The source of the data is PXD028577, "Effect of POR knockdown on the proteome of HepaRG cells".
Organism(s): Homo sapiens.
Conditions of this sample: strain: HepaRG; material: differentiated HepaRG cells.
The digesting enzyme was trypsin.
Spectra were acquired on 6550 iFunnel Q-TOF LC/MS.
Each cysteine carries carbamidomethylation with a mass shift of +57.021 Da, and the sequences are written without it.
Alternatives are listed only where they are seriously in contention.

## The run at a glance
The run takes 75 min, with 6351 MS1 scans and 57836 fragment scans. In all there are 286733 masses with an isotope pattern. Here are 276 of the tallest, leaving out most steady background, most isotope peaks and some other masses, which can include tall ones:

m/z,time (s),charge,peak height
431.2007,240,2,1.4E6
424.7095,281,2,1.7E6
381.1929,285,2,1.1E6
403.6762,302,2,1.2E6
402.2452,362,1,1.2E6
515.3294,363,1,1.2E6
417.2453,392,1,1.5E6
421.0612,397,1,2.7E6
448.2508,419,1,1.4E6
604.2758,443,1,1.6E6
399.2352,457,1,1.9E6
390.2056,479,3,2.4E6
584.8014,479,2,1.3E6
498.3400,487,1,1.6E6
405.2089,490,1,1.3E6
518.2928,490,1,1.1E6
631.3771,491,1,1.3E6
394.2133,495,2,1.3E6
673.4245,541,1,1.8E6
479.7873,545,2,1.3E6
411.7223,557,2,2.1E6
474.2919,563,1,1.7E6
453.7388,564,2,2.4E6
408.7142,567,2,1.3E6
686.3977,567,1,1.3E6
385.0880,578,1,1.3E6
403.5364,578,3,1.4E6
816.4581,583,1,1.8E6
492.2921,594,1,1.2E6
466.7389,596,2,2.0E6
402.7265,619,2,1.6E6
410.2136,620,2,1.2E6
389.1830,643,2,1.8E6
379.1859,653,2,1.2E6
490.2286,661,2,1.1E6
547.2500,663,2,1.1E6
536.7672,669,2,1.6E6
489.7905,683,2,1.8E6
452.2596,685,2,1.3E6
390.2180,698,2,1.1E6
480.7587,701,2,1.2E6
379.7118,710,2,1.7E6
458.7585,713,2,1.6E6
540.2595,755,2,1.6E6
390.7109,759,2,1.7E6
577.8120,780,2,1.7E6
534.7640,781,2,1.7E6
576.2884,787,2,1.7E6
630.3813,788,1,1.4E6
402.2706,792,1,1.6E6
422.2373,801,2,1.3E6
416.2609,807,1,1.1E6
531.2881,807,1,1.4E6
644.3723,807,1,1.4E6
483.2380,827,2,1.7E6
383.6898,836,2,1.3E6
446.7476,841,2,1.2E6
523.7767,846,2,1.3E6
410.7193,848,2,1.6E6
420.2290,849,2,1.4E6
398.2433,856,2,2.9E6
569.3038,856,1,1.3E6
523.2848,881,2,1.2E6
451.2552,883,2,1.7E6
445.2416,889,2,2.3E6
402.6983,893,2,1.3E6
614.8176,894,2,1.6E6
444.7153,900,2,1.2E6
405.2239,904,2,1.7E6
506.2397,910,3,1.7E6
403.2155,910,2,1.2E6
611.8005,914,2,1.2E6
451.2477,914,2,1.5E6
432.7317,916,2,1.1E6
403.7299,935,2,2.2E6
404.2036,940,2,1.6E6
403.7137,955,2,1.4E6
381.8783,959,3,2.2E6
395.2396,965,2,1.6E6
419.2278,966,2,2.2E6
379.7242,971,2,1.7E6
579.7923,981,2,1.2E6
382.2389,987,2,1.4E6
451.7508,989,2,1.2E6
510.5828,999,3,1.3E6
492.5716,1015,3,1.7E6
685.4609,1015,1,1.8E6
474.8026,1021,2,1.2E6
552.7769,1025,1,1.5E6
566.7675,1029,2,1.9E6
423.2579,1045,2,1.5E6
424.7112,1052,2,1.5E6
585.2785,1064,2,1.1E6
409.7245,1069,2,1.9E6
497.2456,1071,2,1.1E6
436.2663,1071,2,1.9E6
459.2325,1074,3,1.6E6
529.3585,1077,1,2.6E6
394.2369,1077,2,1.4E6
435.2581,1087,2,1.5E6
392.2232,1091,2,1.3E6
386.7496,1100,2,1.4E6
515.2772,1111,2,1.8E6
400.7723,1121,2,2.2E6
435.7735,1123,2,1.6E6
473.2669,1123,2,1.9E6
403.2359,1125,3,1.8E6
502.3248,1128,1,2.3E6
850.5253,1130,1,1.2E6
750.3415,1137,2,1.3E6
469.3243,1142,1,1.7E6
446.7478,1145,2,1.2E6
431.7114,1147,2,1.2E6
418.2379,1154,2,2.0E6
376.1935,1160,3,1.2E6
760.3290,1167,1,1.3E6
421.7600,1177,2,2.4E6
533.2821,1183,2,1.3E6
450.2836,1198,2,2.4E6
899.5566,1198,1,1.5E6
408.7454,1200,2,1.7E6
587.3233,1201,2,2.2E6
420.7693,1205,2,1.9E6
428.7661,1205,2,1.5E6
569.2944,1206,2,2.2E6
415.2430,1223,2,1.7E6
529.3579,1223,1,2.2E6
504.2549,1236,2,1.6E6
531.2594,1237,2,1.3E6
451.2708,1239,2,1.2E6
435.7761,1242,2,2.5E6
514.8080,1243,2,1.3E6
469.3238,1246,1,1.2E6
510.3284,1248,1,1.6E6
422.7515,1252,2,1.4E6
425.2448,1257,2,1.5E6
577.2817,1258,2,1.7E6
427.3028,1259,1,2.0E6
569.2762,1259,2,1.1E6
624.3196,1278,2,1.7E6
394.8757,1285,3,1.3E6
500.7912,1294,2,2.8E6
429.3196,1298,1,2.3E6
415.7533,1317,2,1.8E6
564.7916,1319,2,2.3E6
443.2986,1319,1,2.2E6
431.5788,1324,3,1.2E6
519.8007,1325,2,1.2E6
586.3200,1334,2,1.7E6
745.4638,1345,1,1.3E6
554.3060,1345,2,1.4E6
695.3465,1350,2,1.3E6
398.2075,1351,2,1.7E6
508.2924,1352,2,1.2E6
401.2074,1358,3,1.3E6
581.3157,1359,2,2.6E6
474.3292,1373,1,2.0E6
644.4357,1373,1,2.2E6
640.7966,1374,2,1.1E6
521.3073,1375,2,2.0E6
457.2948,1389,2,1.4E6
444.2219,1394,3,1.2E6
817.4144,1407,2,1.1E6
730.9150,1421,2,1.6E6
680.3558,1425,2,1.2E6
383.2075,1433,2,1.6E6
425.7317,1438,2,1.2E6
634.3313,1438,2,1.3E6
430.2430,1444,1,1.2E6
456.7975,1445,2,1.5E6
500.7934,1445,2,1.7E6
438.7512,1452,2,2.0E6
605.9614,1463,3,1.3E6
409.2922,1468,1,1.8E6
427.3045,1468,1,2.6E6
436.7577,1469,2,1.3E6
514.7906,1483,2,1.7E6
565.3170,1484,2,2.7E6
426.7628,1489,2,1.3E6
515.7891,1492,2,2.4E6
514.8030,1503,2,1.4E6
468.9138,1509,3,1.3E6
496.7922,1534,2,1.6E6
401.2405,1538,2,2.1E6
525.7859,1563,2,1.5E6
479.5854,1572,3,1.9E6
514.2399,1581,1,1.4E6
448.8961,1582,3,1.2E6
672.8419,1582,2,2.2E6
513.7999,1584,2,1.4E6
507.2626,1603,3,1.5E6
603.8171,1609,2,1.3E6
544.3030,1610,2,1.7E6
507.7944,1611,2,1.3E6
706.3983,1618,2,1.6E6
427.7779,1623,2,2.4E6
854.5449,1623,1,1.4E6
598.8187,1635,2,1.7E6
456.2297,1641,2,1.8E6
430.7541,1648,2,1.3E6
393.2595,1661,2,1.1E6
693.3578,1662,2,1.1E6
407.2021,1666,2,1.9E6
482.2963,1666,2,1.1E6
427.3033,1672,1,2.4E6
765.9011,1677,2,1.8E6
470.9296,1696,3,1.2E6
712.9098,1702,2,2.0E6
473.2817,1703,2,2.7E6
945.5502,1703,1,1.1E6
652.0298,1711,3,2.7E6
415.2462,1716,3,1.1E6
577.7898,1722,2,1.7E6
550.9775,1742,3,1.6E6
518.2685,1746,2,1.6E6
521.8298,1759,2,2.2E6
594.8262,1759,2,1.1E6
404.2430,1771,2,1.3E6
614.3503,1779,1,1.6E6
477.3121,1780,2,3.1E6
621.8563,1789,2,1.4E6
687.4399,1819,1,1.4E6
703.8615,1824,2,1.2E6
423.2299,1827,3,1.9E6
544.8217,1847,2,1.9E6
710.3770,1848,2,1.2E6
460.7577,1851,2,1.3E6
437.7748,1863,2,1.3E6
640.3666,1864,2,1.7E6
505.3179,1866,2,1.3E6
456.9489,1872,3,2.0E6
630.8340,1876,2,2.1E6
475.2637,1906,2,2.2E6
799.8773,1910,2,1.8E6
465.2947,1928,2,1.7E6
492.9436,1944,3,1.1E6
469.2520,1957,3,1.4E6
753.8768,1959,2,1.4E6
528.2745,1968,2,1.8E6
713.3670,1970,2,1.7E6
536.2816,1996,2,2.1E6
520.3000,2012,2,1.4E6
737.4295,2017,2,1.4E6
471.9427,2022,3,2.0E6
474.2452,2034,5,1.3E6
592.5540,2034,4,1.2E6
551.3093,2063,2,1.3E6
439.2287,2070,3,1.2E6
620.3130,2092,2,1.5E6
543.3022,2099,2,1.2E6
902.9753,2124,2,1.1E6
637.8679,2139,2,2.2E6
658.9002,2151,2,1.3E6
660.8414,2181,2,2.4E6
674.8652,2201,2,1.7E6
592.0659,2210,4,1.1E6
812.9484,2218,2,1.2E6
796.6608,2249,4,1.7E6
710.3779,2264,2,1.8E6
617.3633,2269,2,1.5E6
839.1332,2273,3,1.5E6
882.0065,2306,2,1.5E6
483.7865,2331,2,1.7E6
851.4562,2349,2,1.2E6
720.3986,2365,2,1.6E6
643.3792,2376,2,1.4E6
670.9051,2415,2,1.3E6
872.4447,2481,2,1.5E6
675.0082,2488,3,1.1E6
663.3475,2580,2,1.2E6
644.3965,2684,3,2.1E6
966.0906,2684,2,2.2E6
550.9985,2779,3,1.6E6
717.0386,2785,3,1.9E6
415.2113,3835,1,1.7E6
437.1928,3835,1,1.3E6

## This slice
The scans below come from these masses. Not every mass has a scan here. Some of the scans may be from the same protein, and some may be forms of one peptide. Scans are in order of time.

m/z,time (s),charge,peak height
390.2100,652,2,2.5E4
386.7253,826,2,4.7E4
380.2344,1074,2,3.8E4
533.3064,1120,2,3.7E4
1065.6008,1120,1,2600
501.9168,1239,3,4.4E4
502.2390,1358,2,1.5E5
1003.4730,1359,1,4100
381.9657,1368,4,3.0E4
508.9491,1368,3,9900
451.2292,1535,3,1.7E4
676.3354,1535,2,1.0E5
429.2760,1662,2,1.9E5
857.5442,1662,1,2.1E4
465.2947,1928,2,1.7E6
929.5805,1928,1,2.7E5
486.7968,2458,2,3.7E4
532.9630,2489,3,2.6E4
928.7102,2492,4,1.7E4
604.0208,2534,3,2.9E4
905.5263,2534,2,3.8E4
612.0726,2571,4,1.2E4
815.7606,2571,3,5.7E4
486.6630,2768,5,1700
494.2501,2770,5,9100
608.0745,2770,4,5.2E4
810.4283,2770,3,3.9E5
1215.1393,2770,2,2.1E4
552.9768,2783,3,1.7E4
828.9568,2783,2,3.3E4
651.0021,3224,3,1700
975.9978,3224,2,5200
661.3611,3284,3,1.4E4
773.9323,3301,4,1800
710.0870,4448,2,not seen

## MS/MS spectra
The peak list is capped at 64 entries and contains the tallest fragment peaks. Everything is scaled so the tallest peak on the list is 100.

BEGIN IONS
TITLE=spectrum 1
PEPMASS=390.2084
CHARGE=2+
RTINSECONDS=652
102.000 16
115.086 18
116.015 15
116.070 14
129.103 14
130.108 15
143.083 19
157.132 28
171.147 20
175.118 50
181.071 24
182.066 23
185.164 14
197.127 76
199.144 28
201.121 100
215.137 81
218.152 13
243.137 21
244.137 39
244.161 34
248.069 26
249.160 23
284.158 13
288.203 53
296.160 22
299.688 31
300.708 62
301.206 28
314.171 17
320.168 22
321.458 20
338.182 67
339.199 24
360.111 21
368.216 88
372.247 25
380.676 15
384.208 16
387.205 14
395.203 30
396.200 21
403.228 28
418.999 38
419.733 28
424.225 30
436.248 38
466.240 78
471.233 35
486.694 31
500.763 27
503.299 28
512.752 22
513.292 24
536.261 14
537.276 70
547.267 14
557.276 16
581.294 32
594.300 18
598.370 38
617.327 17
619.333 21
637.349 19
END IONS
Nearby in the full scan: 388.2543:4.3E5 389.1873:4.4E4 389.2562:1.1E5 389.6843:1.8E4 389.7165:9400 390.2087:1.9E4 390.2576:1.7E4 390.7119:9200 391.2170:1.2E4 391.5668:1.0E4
Top hit: ELAAGYR - fairly high, 90%
Fragment annotation: 175.12 y1, 215.14 a2, 243.14 b2, 296.16 b3-H2O, 314.17 b3, 338.18 y2, 395.20 y3, 424.23 b5-H2O, 466.24 y4, 537.28 y5

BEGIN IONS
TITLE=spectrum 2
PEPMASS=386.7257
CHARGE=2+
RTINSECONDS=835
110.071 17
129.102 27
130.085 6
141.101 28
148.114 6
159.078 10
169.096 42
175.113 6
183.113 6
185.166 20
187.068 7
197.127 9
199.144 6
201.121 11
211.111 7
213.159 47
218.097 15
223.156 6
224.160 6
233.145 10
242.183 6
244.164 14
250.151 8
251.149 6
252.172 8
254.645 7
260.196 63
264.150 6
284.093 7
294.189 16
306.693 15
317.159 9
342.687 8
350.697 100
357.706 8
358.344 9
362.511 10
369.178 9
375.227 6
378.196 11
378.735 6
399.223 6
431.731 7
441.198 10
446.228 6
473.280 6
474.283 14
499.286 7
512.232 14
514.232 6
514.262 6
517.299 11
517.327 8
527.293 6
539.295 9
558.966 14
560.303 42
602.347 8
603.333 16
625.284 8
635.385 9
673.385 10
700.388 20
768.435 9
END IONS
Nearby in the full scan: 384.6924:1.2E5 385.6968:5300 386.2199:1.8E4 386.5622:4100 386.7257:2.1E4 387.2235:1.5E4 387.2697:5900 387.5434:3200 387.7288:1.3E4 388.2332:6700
Top hit: VLWGAAR - fairly high, 90%
Fragment annotation: 185.17 a2, 213.16 b2, 527.29 b5, 560.30 y5, 673.39 y6

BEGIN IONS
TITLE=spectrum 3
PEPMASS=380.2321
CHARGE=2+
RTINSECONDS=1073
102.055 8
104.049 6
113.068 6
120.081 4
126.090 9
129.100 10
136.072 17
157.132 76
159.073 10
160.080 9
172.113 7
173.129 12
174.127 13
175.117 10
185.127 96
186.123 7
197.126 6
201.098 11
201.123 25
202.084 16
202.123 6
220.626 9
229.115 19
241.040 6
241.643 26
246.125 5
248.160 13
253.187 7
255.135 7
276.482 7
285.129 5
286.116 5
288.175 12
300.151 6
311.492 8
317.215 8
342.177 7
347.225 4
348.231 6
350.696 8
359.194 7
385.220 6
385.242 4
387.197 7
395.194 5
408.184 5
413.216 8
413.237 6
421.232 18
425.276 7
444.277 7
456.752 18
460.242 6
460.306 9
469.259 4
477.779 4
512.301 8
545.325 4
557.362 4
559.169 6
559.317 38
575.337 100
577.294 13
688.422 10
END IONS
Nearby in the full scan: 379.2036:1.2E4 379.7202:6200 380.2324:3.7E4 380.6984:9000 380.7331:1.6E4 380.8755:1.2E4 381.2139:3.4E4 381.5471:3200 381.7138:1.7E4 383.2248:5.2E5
Top hit: AIDLVTK - fairly high, 95%
Fragment annotation: 129.10 y1-H2O, 157.13 a2, 173.13 int(VT-CO), 185.13 b2, 201.12 int(VT), 229.12 int(ID), 248.16 y2, 288.18 y5 2+, 300.15 b3, 347.23 y3, 385.24 a4, 413.24 b4, 460.31 y4, 512.30 b5, 575.34 y5, 688.42 y6

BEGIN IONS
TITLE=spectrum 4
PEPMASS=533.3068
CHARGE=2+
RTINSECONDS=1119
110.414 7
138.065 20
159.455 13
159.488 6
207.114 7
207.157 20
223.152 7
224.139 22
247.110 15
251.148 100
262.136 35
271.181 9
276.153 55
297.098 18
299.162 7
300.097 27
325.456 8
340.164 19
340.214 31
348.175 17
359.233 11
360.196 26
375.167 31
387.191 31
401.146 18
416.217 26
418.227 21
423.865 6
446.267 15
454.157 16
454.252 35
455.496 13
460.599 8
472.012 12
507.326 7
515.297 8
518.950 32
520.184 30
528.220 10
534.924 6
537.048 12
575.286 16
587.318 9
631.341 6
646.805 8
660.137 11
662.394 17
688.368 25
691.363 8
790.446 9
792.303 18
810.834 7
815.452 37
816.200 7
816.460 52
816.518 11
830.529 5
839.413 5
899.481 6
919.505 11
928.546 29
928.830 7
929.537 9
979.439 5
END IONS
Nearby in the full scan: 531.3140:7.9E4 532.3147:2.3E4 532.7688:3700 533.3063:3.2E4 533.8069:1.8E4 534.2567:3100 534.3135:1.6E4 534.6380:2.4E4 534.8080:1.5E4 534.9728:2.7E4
Top hit: HLALNLQEK - high, 99%
Fragment annotation: 223.15 a2, 251.15 b2, 276.15 y2, 387.19 y3-NH3, 631.34 y5, 662.39 b6, 790.45 b7, 815.45 y7, 919.51 b8, 928.55 y8

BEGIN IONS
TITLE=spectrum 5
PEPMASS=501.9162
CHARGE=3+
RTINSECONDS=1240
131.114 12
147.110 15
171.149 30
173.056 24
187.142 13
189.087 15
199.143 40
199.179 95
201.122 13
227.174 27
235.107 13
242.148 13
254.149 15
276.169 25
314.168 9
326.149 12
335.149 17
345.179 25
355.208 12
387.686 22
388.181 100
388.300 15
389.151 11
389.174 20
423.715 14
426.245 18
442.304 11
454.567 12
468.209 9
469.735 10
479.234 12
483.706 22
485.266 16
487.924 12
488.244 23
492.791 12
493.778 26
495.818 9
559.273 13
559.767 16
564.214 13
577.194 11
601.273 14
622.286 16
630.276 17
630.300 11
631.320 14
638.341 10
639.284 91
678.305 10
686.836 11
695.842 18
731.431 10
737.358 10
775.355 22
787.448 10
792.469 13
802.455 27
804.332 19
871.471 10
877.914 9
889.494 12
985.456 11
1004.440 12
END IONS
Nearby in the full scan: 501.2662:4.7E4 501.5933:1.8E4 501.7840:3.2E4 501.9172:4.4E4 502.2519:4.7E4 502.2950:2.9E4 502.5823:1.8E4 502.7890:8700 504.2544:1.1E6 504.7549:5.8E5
Top hit: LICINDYEQHAK - fairly high, 90%
Fragment annotation: 147.11 y1, 199.18 a2, 201.12 y2-NH3, 227.17 b2, 355.21 y3, 559.27 y9 2+, 630.28 y10-H2O 2+, 639.28 y10 2+, 1004.44 y8

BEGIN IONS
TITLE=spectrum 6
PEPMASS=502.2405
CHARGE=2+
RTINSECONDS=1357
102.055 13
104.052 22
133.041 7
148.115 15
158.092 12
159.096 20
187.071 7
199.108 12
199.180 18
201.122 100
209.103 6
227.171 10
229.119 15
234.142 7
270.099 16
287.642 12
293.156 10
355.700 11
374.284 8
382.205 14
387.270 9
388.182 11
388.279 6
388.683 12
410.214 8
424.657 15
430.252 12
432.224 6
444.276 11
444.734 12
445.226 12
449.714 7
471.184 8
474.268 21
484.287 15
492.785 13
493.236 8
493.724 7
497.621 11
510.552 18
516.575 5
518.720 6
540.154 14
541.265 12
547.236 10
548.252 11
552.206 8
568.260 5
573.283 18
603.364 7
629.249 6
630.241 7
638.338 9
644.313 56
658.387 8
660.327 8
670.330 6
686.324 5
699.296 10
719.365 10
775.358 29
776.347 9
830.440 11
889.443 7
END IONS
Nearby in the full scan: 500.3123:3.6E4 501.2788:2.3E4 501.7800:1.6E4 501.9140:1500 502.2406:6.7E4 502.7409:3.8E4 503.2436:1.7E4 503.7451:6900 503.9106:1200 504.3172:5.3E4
Top hit: DLMAHMASK - high, 99%
Fragment annotation: 104.05 immonium M, 201.12 a2, 229.12 b2, 234.14 y2, 388.18 y7 2+, 444.73 y8 2+, 471.18 int(MAHM), 493.24 p-H2O 2+, 493.72 p-NH3 2+, 568.26 b5, 573.28 y5, 644.31 y6, 699.30 b6, 775.36 y7

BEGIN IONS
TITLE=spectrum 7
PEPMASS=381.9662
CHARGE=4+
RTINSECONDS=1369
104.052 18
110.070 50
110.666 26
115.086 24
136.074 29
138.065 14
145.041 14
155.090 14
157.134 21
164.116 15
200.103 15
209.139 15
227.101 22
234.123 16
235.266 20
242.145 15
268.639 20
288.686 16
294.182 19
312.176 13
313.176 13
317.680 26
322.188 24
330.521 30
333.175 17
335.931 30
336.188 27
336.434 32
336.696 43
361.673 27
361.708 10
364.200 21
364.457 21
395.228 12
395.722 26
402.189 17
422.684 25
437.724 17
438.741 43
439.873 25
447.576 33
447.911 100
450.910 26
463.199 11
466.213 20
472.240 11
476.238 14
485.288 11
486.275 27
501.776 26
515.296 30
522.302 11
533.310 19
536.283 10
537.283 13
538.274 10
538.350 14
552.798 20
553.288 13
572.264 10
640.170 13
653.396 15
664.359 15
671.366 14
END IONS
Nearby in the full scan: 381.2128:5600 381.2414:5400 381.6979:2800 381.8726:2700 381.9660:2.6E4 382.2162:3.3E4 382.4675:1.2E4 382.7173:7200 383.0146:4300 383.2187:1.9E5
Top hit: ALHVDLSHNLIHR - high, 99%
Fragment annotation: 110.07 immonium H, 157.13 a2, 312.18 y2, 322.19 b3, 330.52 y8 3+, 395.23 y6 2+, 438.74 y7 2+, 447.58 y11 3+, 450.91 b12 3+, 486.28 y8-H2O 2+, 536.28 b5, 538.35 y4, 552.80 y9 2+

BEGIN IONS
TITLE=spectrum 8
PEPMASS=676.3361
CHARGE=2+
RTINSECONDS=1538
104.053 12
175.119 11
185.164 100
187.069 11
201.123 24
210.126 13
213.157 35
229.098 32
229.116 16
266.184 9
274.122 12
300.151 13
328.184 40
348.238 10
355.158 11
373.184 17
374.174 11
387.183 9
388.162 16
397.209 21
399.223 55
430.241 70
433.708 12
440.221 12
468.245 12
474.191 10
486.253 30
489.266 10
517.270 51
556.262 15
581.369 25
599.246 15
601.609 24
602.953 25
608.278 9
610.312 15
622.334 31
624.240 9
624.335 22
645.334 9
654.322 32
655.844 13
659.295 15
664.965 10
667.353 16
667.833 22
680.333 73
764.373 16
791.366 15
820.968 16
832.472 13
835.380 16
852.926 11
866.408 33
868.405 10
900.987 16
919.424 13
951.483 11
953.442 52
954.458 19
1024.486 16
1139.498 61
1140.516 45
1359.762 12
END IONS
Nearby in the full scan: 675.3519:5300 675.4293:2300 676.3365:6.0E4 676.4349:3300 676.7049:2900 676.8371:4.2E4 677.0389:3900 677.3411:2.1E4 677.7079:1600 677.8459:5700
Top hit: VLDASWYSPGTR - high, 99%
Fragment annotation: 175.12 y1, 185.16 a2, 187.07 int(DA), 201.12 int(LD-CO), 213.16 b2, 229.12 int(LD), 300.15 int(LDA), 328.18 b3, 387.18 int(LDAS), 399.22 b4, 430.24 y4, 433.71 y7 2+, 468.25 b5-H2O, 486.25 b5, 517.27 y5, 654.32 b6-H2O, 680.33 y6, 835.38 b7, 866.41 y7, 953.44 y8, 1024.49 y9, 1139.50 y10

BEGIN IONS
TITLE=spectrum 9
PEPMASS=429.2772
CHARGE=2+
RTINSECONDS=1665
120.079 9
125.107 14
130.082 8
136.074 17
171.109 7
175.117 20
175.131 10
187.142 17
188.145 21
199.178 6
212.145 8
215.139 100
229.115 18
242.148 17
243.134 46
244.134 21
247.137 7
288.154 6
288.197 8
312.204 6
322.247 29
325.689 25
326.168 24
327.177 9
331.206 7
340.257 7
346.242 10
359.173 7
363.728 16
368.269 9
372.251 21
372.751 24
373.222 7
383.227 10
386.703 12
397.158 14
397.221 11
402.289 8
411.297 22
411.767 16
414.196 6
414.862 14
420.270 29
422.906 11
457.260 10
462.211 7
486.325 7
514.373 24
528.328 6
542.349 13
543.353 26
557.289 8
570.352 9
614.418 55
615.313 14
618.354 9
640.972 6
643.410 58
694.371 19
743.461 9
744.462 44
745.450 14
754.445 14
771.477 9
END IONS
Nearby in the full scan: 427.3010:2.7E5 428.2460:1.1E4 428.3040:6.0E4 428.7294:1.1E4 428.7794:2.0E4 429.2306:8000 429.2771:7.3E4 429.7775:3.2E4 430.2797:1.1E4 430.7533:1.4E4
Top hit: LTELLLR - high, 99%
Fragment annotation: 175.12 y1, 187.14 a2, 215.14 b2, 326.17 b3-H2O, 340.26 int(LLL), 363.73 y6-H2O 2+, 420.27 p-H2O 2+, 457.26 b4, 514.37 y4, 570.35 b5, 643.41 y5, 744.46 y6

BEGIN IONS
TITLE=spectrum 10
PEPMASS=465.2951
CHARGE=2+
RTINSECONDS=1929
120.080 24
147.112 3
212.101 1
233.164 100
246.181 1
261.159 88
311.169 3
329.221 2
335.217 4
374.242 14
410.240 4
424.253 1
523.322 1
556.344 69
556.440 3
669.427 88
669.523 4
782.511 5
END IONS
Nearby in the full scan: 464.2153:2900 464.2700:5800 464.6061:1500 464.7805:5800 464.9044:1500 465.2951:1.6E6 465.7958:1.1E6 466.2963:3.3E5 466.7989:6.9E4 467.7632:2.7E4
Top hit: FIIPNVVK - high, 99%
Fragment annotation: 120.08 immonium F, 147.11 y1, 212.10 int(PN), 233.16 a2, 246.18 y2, 261.16 b2, 311.17 int(PNV), 335.22 y6 2+, 374.24 b3, 410.24 int(PNVV), 424.25 int(IPNV), 556.34 y5, 669.43 y6, 782.51 y7

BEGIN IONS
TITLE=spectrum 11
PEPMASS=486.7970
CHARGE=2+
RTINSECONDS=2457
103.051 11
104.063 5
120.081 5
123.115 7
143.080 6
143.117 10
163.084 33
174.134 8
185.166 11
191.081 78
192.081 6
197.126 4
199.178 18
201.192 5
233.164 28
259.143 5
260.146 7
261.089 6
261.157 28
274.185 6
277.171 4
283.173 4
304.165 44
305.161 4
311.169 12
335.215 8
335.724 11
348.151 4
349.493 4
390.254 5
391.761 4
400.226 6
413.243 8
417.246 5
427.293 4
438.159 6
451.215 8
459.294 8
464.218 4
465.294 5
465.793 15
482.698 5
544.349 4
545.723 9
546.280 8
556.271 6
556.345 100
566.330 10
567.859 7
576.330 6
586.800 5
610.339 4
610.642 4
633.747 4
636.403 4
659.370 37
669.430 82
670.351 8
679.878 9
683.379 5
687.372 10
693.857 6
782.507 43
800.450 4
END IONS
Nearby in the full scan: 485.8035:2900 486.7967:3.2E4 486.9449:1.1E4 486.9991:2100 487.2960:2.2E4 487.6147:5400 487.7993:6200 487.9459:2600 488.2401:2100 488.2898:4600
Against scan 10, the neutral mass is about 43.00 Da heavier. Recurring here: that scan's y5, y6, y6 2+ and y7. Moved by the same mass: scan 10's b2 to 304.17, b3 to 417.25.
Top hit: [+43.0058]-FIIPNVVK - medium, 80%; else another sequence or form - very low, 20%
Fragment annotation: 120.08 immonium F, 163.08 a1, 191.08 b1, 304.17 b2, 311.17 int(PNV), 335.22 y6 2+, 391.76 y7 2+, 417.25 b3, 459.29 y4, 556.35 y5, 610.34 b5-H2O, 669.43 y6, 782.51 y7

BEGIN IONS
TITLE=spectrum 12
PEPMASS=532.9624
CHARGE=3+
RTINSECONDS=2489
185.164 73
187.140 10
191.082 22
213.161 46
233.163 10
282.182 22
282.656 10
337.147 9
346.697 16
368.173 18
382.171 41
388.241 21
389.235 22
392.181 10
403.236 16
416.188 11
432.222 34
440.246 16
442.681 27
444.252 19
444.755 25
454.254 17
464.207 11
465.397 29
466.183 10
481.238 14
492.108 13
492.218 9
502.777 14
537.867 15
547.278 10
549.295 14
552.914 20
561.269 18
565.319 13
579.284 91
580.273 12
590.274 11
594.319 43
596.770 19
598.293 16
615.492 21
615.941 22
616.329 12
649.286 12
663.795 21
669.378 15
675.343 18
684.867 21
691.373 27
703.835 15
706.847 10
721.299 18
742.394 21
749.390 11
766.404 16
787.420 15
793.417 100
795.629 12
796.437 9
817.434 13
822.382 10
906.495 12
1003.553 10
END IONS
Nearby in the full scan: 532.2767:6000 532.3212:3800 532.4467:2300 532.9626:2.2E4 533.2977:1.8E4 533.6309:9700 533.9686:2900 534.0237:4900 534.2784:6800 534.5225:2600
Top hit: LVINGN[-17.0265]PITIFQER - very low, 35%; else LVIN[-17.0265]GNPITIFQER - very low, 35%; else another sequence or form - very low, 30%
Fragment annotation for the leading candidate: 185.16 a2, 213.16 b2, 382.17 int(INGN[-17.0265]), 432.22 y3, 561.27 y4-H2O, 579.28 y4, 594.32 b6, 675.34 y5-NH3, 691.37 b7, 742.39 y13 2+, 793.42 y6, 906.50 y7, 1003.55 y8

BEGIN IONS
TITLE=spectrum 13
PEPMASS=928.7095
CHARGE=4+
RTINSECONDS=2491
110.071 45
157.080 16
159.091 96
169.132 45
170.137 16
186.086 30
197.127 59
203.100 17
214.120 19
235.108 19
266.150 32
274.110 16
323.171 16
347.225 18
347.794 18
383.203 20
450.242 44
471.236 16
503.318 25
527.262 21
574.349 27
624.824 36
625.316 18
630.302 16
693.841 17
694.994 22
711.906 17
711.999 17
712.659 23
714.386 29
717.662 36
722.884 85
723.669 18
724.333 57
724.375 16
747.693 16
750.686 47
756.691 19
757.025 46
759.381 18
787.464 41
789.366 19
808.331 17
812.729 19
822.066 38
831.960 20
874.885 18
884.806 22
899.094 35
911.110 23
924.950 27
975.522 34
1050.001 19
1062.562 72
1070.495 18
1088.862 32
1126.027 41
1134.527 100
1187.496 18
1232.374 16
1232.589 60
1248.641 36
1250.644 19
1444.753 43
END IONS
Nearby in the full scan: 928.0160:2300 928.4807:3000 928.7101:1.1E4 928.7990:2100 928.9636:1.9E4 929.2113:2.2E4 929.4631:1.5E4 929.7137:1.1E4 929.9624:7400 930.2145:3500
Top hit: [+43.0058]-LGVHPLSCHGWVLGEHGDSSVPVWSGMNVAGVSLK - very low, 30%; else another sequence or form - medium, 70%
Fragment annotation: 110.07 immonium H, 159.09 immonium W, 169.13 int(VP-CO), 197.13 int(VP), 214.12 b2, 347.23 y3, 450.24 b4, 503.32 y5, 527.26 int(PVWSG), 574.35 y6, 624.82 y12 2+, 693.84 b12 2+, 722.88 y14 2+, 723.67 b20 3+, 756.69 b21 3+, 757.03 b21 3+ isotope, 787.46 y8, 822.07 b23 3+, 975.52 y10, 1062.56 y11, 1070.50 b30 3+, 1134.53 b21 2+, 1232.59 b23 2+, 1248.64 y12, 1444.75 y14

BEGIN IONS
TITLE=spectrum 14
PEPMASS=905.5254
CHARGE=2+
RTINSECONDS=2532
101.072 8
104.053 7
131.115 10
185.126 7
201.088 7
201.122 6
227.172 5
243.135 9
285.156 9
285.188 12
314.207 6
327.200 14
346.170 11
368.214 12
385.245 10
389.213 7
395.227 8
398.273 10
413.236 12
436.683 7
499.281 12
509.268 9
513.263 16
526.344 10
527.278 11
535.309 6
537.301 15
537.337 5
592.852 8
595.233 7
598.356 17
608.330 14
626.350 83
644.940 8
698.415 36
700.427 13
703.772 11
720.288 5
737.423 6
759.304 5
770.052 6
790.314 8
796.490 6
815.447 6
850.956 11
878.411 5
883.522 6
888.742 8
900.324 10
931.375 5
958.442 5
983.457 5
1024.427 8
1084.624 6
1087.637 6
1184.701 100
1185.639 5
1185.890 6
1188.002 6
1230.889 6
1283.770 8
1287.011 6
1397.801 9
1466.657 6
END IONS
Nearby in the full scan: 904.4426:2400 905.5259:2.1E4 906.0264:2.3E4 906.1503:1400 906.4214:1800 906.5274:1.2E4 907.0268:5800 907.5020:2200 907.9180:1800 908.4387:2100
Top hit: IAEVGGVPYLLPLVNQK - fairly high, 90%
Fragment annotation: 185.13 b2, 227.17 int(LL), 327.20 int(LVN), 385.25 a4, 389.21 y3, 395.23 b4-H2O, 413.24 b4, 499.28 a6, 509.27 b6-H2O, 527.28 b6, 592.85 y10 2+, 598.36 a7, 608.33 b7-H2O, 626.35 b7, 698.42 y6, 1087.64 y9, 1184.70 y10, 1283.77 y11, 1397.80 y13

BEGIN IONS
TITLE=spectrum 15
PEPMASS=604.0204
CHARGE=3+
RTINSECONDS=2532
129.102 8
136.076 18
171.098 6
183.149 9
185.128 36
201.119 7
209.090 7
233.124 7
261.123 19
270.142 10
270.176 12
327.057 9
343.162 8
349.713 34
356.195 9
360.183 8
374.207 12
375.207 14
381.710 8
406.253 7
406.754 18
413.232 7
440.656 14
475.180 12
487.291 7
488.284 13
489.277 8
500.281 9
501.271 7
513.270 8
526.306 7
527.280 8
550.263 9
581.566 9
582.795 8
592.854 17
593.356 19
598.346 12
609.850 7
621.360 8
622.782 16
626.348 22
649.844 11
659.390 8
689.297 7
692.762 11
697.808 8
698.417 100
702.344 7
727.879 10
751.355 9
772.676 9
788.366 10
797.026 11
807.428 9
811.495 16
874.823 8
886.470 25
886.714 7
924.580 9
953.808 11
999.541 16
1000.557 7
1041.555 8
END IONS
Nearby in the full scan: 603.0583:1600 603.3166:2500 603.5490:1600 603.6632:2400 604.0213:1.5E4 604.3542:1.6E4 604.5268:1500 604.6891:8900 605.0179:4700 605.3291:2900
The same neutral mass as scan 14, at another charge and at about the same time. The peaks in common include scan 14's b2, b4, b6, b7, y6 and y10 2+.
Top hit: IAEVGGVPYLLPLVNQK - high, 99%
Fragment annotation: 129.10 y1-H2O, 136.08 immonium Y, 185.13 b2, 261.12 int(PY), 343.16 int(EVGG), 349.71 y6 2+, 374.21 int(PYL), 406.25 y7 2+, 413.23 b4, 487.29 int(PYLL), 488.28 y4, 527.28 b6, 592.85 y10 2+, 593.36 y10 2+ isotope, 598.35 p-NH3 3+, 626.35 b7, 698.42 y6, 811.50 y7, 886.47 b9, 924.58 y8, 999.54 b10

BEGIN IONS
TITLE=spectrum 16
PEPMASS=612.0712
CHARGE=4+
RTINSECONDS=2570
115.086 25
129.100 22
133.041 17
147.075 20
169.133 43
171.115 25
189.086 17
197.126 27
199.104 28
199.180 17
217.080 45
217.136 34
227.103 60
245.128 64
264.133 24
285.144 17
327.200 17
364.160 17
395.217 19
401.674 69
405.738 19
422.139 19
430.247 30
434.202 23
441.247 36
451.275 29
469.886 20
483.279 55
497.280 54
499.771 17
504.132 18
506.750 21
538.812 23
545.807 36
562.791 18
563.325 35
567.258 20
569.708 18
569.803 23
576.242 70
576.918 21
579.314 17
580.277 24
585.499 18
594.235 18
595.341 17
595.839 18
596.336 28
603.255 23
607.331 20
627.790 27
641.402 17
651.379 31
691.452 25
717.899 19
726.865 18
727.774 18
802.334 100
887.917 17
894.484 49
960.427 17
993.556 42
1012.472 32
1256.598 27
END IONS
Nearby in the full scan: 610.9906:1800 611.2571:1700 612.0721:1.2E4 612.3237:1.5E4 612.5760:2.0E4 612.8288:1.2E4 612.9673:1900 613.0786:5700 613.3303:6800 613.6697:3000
Top hit: AVVHGILM[+15.9949]GVPVPFPIPEPDGCK - fairly high, 90%
Fragment annotation: 171.12 b2, 364.16 y3, 401.67 y7 2+, 441.25 int(PVPF), 497.28 b10 2+, 545.81 b11 2+, 576.24 y5, 580.28 y10 2+, 595.34 b12 2+, 595.84 b12 2+ isotope, 726.87 y13 2+, 802.33 y7, 894.48 b9, 993.56 b10, 1012.47 y9, 1256.60 y11

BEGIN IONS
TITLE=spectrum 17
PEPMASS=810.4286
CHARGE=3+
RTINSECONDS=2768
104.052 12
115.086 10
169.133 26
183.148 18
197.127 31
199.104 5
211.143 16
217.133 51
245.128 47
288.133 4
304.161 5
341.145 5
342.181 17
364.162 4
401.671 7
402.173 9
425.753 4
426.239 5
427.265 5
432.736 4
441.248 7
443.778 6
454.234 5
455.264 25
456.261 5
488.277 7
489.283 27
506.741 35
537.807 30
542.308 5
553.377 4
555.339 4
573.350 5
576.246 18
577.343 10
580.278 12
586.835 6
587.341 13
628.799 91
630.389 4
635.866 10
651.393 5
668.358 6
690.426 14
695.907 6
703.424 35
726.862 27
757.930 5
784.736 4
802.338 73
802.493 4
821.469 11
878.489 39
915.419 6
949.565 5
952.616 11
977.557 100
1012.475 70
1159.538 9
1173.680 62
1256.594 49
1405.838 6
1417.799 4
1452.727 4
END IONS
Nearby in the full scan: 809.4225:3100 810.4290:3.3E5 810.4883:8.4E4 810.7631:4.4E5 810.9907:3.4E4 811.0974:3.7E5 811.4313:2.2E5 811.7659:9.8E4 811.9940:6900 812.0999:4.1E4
Against scan 16, this peptide measures about 15.99 Da lighter. Shared peaks include scan 16's y3, y5, y7, y7 2+, y9, y10 2+, y11 and y13 2+. Moved by the same mass, divided by the ion's charge: that scan's b9 to 878.49, b10 to 977.56, b10 2+ to 489.28, b11 2+ to 537.81, b12 2+ to 587.34.
Top hit: AVVHGILMGVPVPFPIPEPDGCK - high, 99%
Fragment annotation: 104.05 immonium M, 169.13 int(VP-CO), 183.15 int(PI-CO), 197.13 int(VP), 211.14 int(PI), 217.13 int(PF-CO), 245.13 int(PF), 342.18 int(PFP), 364.16 y3, 401.67 y7 2+, 441.25 int(PVPF), 455.26 int(PFPI), 489.28 b10 2+, 506.74 y9 2+, 537.81 b11 2+, 576.25 y5, 577.34 b6, 580.28 y10 2+, 587.34 b12 2+, 628.80 y11 2+, 635.87 b13 2+, 690.43 b7, 726.86 y13 2+, 757.93 b15 2+, 802.34 y7, 821.47 b8, 878.49 b9, 915.42 y8, 949.57 a10, 977.56 b10, 1012.48 y9, 1159.54 y10, 1173.68 b12, 1256.59 y11, 1417.80 b14, 1452.73 y13

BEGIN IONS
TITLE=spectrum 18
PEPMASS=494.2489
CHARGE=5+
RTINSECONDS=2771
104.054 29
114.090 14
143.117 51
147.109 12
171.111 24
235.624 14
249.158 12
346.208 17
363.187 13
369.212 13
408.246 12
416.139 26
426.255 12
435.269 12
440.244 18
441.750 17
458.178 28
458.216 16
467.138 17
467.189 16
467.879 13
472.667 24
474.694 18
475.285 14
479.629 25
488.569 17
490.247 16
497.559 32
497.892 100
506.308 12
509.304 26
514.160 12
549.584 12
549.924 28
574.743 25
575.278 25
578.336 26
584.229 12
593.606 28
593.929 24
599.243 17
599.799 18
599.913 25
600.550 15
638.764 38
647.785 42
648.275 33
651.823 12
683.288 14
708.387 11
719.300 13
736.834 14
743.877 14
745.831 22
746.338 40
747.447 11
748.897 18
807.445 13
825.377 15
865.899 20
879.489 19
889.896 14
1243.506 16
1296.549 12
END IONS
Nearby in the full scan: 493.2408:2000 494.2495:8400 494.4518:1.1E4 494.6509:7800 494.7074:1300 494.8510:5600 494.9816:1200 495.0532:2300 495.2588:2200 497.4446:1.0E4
Top hit: no reliable match

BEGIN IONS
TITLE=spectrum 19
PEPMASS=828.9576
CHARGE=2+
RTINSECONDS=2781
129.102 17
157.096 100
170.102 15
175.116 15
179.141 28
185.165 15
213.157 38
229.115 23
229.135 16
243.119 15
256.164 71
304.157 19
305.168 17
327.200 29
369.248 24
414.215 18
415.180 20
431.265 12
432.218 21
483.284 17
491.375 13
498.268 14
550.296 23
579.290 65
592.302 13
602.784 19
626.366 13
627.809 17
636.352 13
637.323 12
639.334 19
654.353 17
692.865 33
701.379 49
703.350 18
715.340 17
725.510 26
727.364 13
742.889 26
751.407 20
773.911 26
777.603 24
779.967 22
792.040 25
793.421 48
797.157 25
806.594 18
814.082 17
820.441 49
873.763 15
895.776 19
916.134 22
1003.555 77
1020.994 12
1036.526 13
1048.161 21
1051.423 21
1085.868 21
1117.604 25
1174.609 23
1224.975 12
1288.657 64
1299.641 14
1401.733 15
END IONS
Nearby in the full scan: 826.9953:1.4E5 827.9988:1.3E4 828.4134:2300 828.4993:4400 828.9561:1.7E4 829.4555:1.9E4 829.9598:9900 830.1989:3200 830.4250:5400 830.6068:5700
Top hit: [+43.0058]-LVINGNPITIFQER - fairly high, 85%; else another sequence or form - very low, 15%
Fragment annotation: 129.10 a1, 157.10 b1, 175.12 y1, 185.17 int(VI-CO), 213.16 int(VI), 256.16 b2, 304.16 y2, 327.20 int(VIN), 369.25 b3, 414.22 y3-H2O, 432.22 y3, 483.28 b4, 550.30 y9-H2O 2+, 579.29 y4, 636.35 b6-H2O, 637.32 b6-NH3, 654.35 b6, 692.87 y12-NH3 2+, 701.38 y12 2+, 751.41 b7, 793.42 y6, 820.44 p-NH3 2+, 1003.56 y8, 1117.60 y9, 1174.61 y10, 1288.66 y11, 1401.73 y12

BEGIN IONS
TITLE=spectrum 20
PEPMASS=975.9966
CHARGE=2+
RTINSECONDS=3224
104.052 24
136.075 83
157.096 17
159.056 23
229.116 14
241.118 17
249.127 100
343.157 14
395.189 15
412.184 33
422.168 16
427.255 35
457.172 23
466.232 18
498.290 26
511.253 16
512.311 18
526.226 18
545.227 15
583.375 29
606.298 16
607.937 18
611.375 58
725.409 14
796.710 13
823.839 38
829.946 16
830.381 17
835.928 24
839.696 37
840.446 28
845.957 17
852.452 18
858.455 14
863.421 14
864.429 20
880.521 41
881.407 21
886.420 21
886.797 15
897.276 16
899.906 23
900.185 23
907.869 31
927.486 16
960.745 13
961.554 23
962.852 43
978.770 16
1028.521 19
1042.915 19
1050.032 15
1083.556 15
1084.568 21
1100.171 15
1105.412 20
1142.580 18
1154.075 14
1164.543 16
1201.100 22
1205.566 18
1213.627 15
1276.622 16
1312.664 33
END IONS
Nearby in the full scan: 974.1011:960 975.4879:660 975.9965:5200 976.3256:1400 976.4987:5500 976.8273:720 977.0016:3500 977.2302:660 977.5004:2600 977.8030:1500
Top hit: VDIVAINDPFIDLNYMV - high, 99%
Fragment annotation: 104.05 immonium M, 136.08 immonium Y, 249.13 y2, 412.18 y3, 427.26 b4, 498.29 b5, 526.23 y4, 583.38 a6, 611.38 b6, 725.41 b7, 840.45 b8, 1084.57 b10, 1312.66 b12

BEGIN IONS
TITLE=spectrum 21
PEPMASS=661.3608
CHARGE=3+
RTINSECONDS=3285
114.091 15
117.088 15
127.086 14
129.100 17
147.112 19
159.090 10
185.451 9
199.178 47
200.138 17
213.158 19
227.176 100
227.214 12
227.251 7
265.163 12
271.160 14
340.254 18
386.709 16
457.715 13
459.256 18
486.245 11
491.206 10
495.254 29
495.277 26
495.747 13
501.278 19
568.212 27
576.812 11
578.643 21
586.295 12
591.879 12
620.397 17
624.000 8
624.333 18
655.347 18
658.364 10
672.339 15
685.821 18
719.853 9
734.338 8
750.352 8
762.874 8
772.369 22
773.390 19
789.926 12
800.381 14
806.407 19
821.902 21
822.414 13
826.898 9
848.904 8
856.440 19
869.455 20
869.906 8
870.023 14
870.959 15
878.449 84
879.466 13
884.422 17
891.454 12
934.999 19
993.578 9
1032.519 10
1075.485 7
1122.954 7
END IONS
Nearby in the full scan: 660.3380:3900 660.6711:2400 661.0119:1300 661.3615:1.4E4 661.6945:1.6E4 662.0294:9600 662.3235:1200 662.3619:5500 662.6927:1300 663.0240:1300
Top hit: LLIVSNPVDILTYVAWK with a calcium ion in place of two protons (+37.947 Da) (unlocalised) - very low, 25%; else another sequence or form - medium, 75%
Fragment annotation: 129.10 y1-H2O, 147.11 y1, 159.09 immonium W, 199.18 a2, 227.18 b2, 340.25 b3, 655.35 p-H2O 3+, 719.85 y12-H2O 2+, 772.37 y13 2+, 821.90 y14 2+, 869.46 y15-H2O 2+, 878.45 y15 2+, 935.00 y16 2+, 993.58 y8

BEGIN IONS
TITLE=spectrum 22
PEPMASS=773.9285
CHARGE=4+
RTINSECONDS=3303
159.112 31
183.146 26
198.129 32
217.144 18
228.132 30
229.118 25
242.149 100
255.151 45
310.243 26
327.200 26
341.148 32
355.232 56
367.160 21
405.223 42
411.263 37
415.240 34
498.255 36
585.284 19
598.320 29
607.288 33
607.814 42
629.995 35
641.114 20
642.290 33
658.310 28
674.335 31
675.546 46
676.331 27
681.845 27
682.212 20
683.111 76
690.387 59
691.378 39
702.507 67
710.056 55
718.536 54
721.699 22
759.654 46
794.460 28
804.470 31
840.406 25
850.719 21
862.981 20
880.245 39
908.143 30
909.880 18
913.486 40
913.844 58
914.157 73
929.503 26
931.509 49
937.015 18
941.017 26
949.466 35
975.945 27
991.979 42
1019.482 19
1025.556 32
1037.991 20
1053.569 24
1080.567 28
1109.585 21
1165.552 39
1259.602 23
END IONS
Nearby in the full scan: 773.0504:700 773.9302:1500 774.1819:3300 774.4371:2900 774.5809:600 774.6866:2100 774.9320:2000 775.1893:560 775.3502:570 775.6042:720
Top hit: GIALPANTAEGLLNVIGMDKPLTLPDFLAK - low, 60%; else another sequence or form - low, 40%
Fragment annotation: 242.15 b3, 355.23 b4, 690.39 y6, 913.49 y26 3+

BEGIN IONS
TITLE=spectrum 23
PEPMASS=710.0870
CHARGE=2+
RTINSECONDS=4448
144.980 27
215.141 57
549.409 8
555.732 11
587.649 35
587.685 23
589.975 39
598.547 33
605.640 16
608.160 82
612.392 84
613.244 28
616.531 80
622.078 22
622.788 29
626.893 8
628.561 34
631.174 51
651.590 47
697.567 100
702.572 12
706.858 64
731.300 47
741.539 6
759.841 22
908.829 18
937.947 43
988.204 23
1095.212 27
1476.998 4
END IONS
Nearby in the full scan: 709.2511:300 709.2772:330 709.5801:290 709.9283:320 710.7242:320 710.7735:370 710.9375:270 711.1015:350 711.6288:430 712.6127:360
Top hit: no reliable match

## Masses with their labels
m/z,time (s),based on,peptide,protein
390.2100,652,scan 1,ELAAGYR,CPD
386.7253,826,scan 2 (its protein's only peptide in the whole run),VLWGAAR,MTRF1L (rests on one peptide)
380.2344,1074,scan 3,AIDLVTK,VPS4A
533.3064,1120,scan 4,HLALNLQEK,SMC1A
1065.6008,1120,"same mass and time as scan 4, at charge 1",HLALNLQEK,SMC1A
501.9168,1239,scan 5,LICINDYEQHAK,HAO1
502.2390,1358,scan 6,DLMAHMASK,GAPDH
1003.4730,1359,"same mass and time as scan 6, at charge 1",DLMAHMASK,GAPDH
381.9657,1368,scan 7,ALHVDLSHNLIHR,TSKU
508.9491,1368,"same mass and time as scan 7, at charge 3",ALHVDLSHNLIHR,TSKU
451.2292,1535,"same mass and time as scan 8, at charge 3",VLDASWYSPGTR,TST
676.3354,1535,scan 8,VLDASWYSPGTR,TST
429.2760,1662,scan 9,LTELLLR,FDXR (or a close relative)
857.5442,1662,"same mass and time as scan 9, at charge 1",LTELLLR,FDXR (or a close relative)
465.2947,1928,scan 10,FIIPNVVK,LDHA
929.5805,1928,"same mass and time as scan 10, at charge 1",FIIPNVVK,LDHA
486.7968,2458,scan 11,[+43.0058]-FIIPNVVK (uncertain),"LDHA, if the peptide is right"
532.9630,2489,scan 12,LVINGN[-17.0265]PITIFQER (only a guess),"GAPDH, if the peptide is right"
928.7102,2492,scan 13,[+43.0058]-LGVHPLSCHGWVLGEHGDSSVPVWSGMNVAGVSLK (only a guess),"LDHA, if the peptide is right"
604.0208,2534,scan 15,IAEVGGVPYLLPLVNQK,C11orf54
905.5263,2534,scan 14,IAEVGGVPYLLPLVNQK,C11orf54
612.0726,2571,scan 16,AVVHGILM[+15.9949]GVPVPFPIPEPDGCK,NPC2
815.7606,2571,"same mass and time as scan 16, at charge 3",AVVHGILM[+15.9949]GVPVPFPIPEPDGCK,NPC2
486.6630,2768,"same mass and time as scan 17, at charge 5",AVVHGILMGVPVPFPIPEPDGCK,NPC2
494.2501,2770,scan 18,unlabelled,-
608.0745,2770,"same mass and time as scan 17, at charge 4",AVVHGILMGVPVPFPIPEPDGCK,NPC2
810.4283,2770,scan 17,AVVHGILMGVPVPFPIPEPDGCK,NPC2
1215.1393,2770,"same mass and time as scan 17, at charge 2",AVVHGILMGVPVPFPIPEPDGCK,NPC2
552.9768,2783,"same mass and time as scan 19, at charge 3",[+43.0058]-LVINGNPITIFQER,GAPDH
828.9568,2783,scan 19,[+43.0058]-LVINGNPITIFQER,GAPDH
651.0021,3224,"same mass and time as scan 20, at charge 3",VDIVAINDPFIDLNYMV,GAPDH
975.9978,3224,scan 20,VDIVAINDPFIDLNYMV,GAPDH
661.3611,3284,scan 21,LLIVSNPVDILTYVAWK with a calcium ion in place of two protons (+37.947 Da); the site is not settled (only a guess),"LDHA (or a close relative), if the peptide is right"
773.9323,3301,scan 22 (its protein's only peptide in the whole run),GIALPANTAEGLLNVIGMDKPLTLPDFLAK (uncertain),"ADA, if the peptide is right (rests on one peptide)"
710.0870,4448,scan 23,unlabelled,-

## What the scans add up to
- Scans 6, 19 and 20: 3 peptides of Glyceraldehyde-3-phosphate dehydrogenase (GAPDH, P04406). These scans cover residues 28-44, 67-80 and 326-334 of its 335 residues. Scan 12 may belong here too.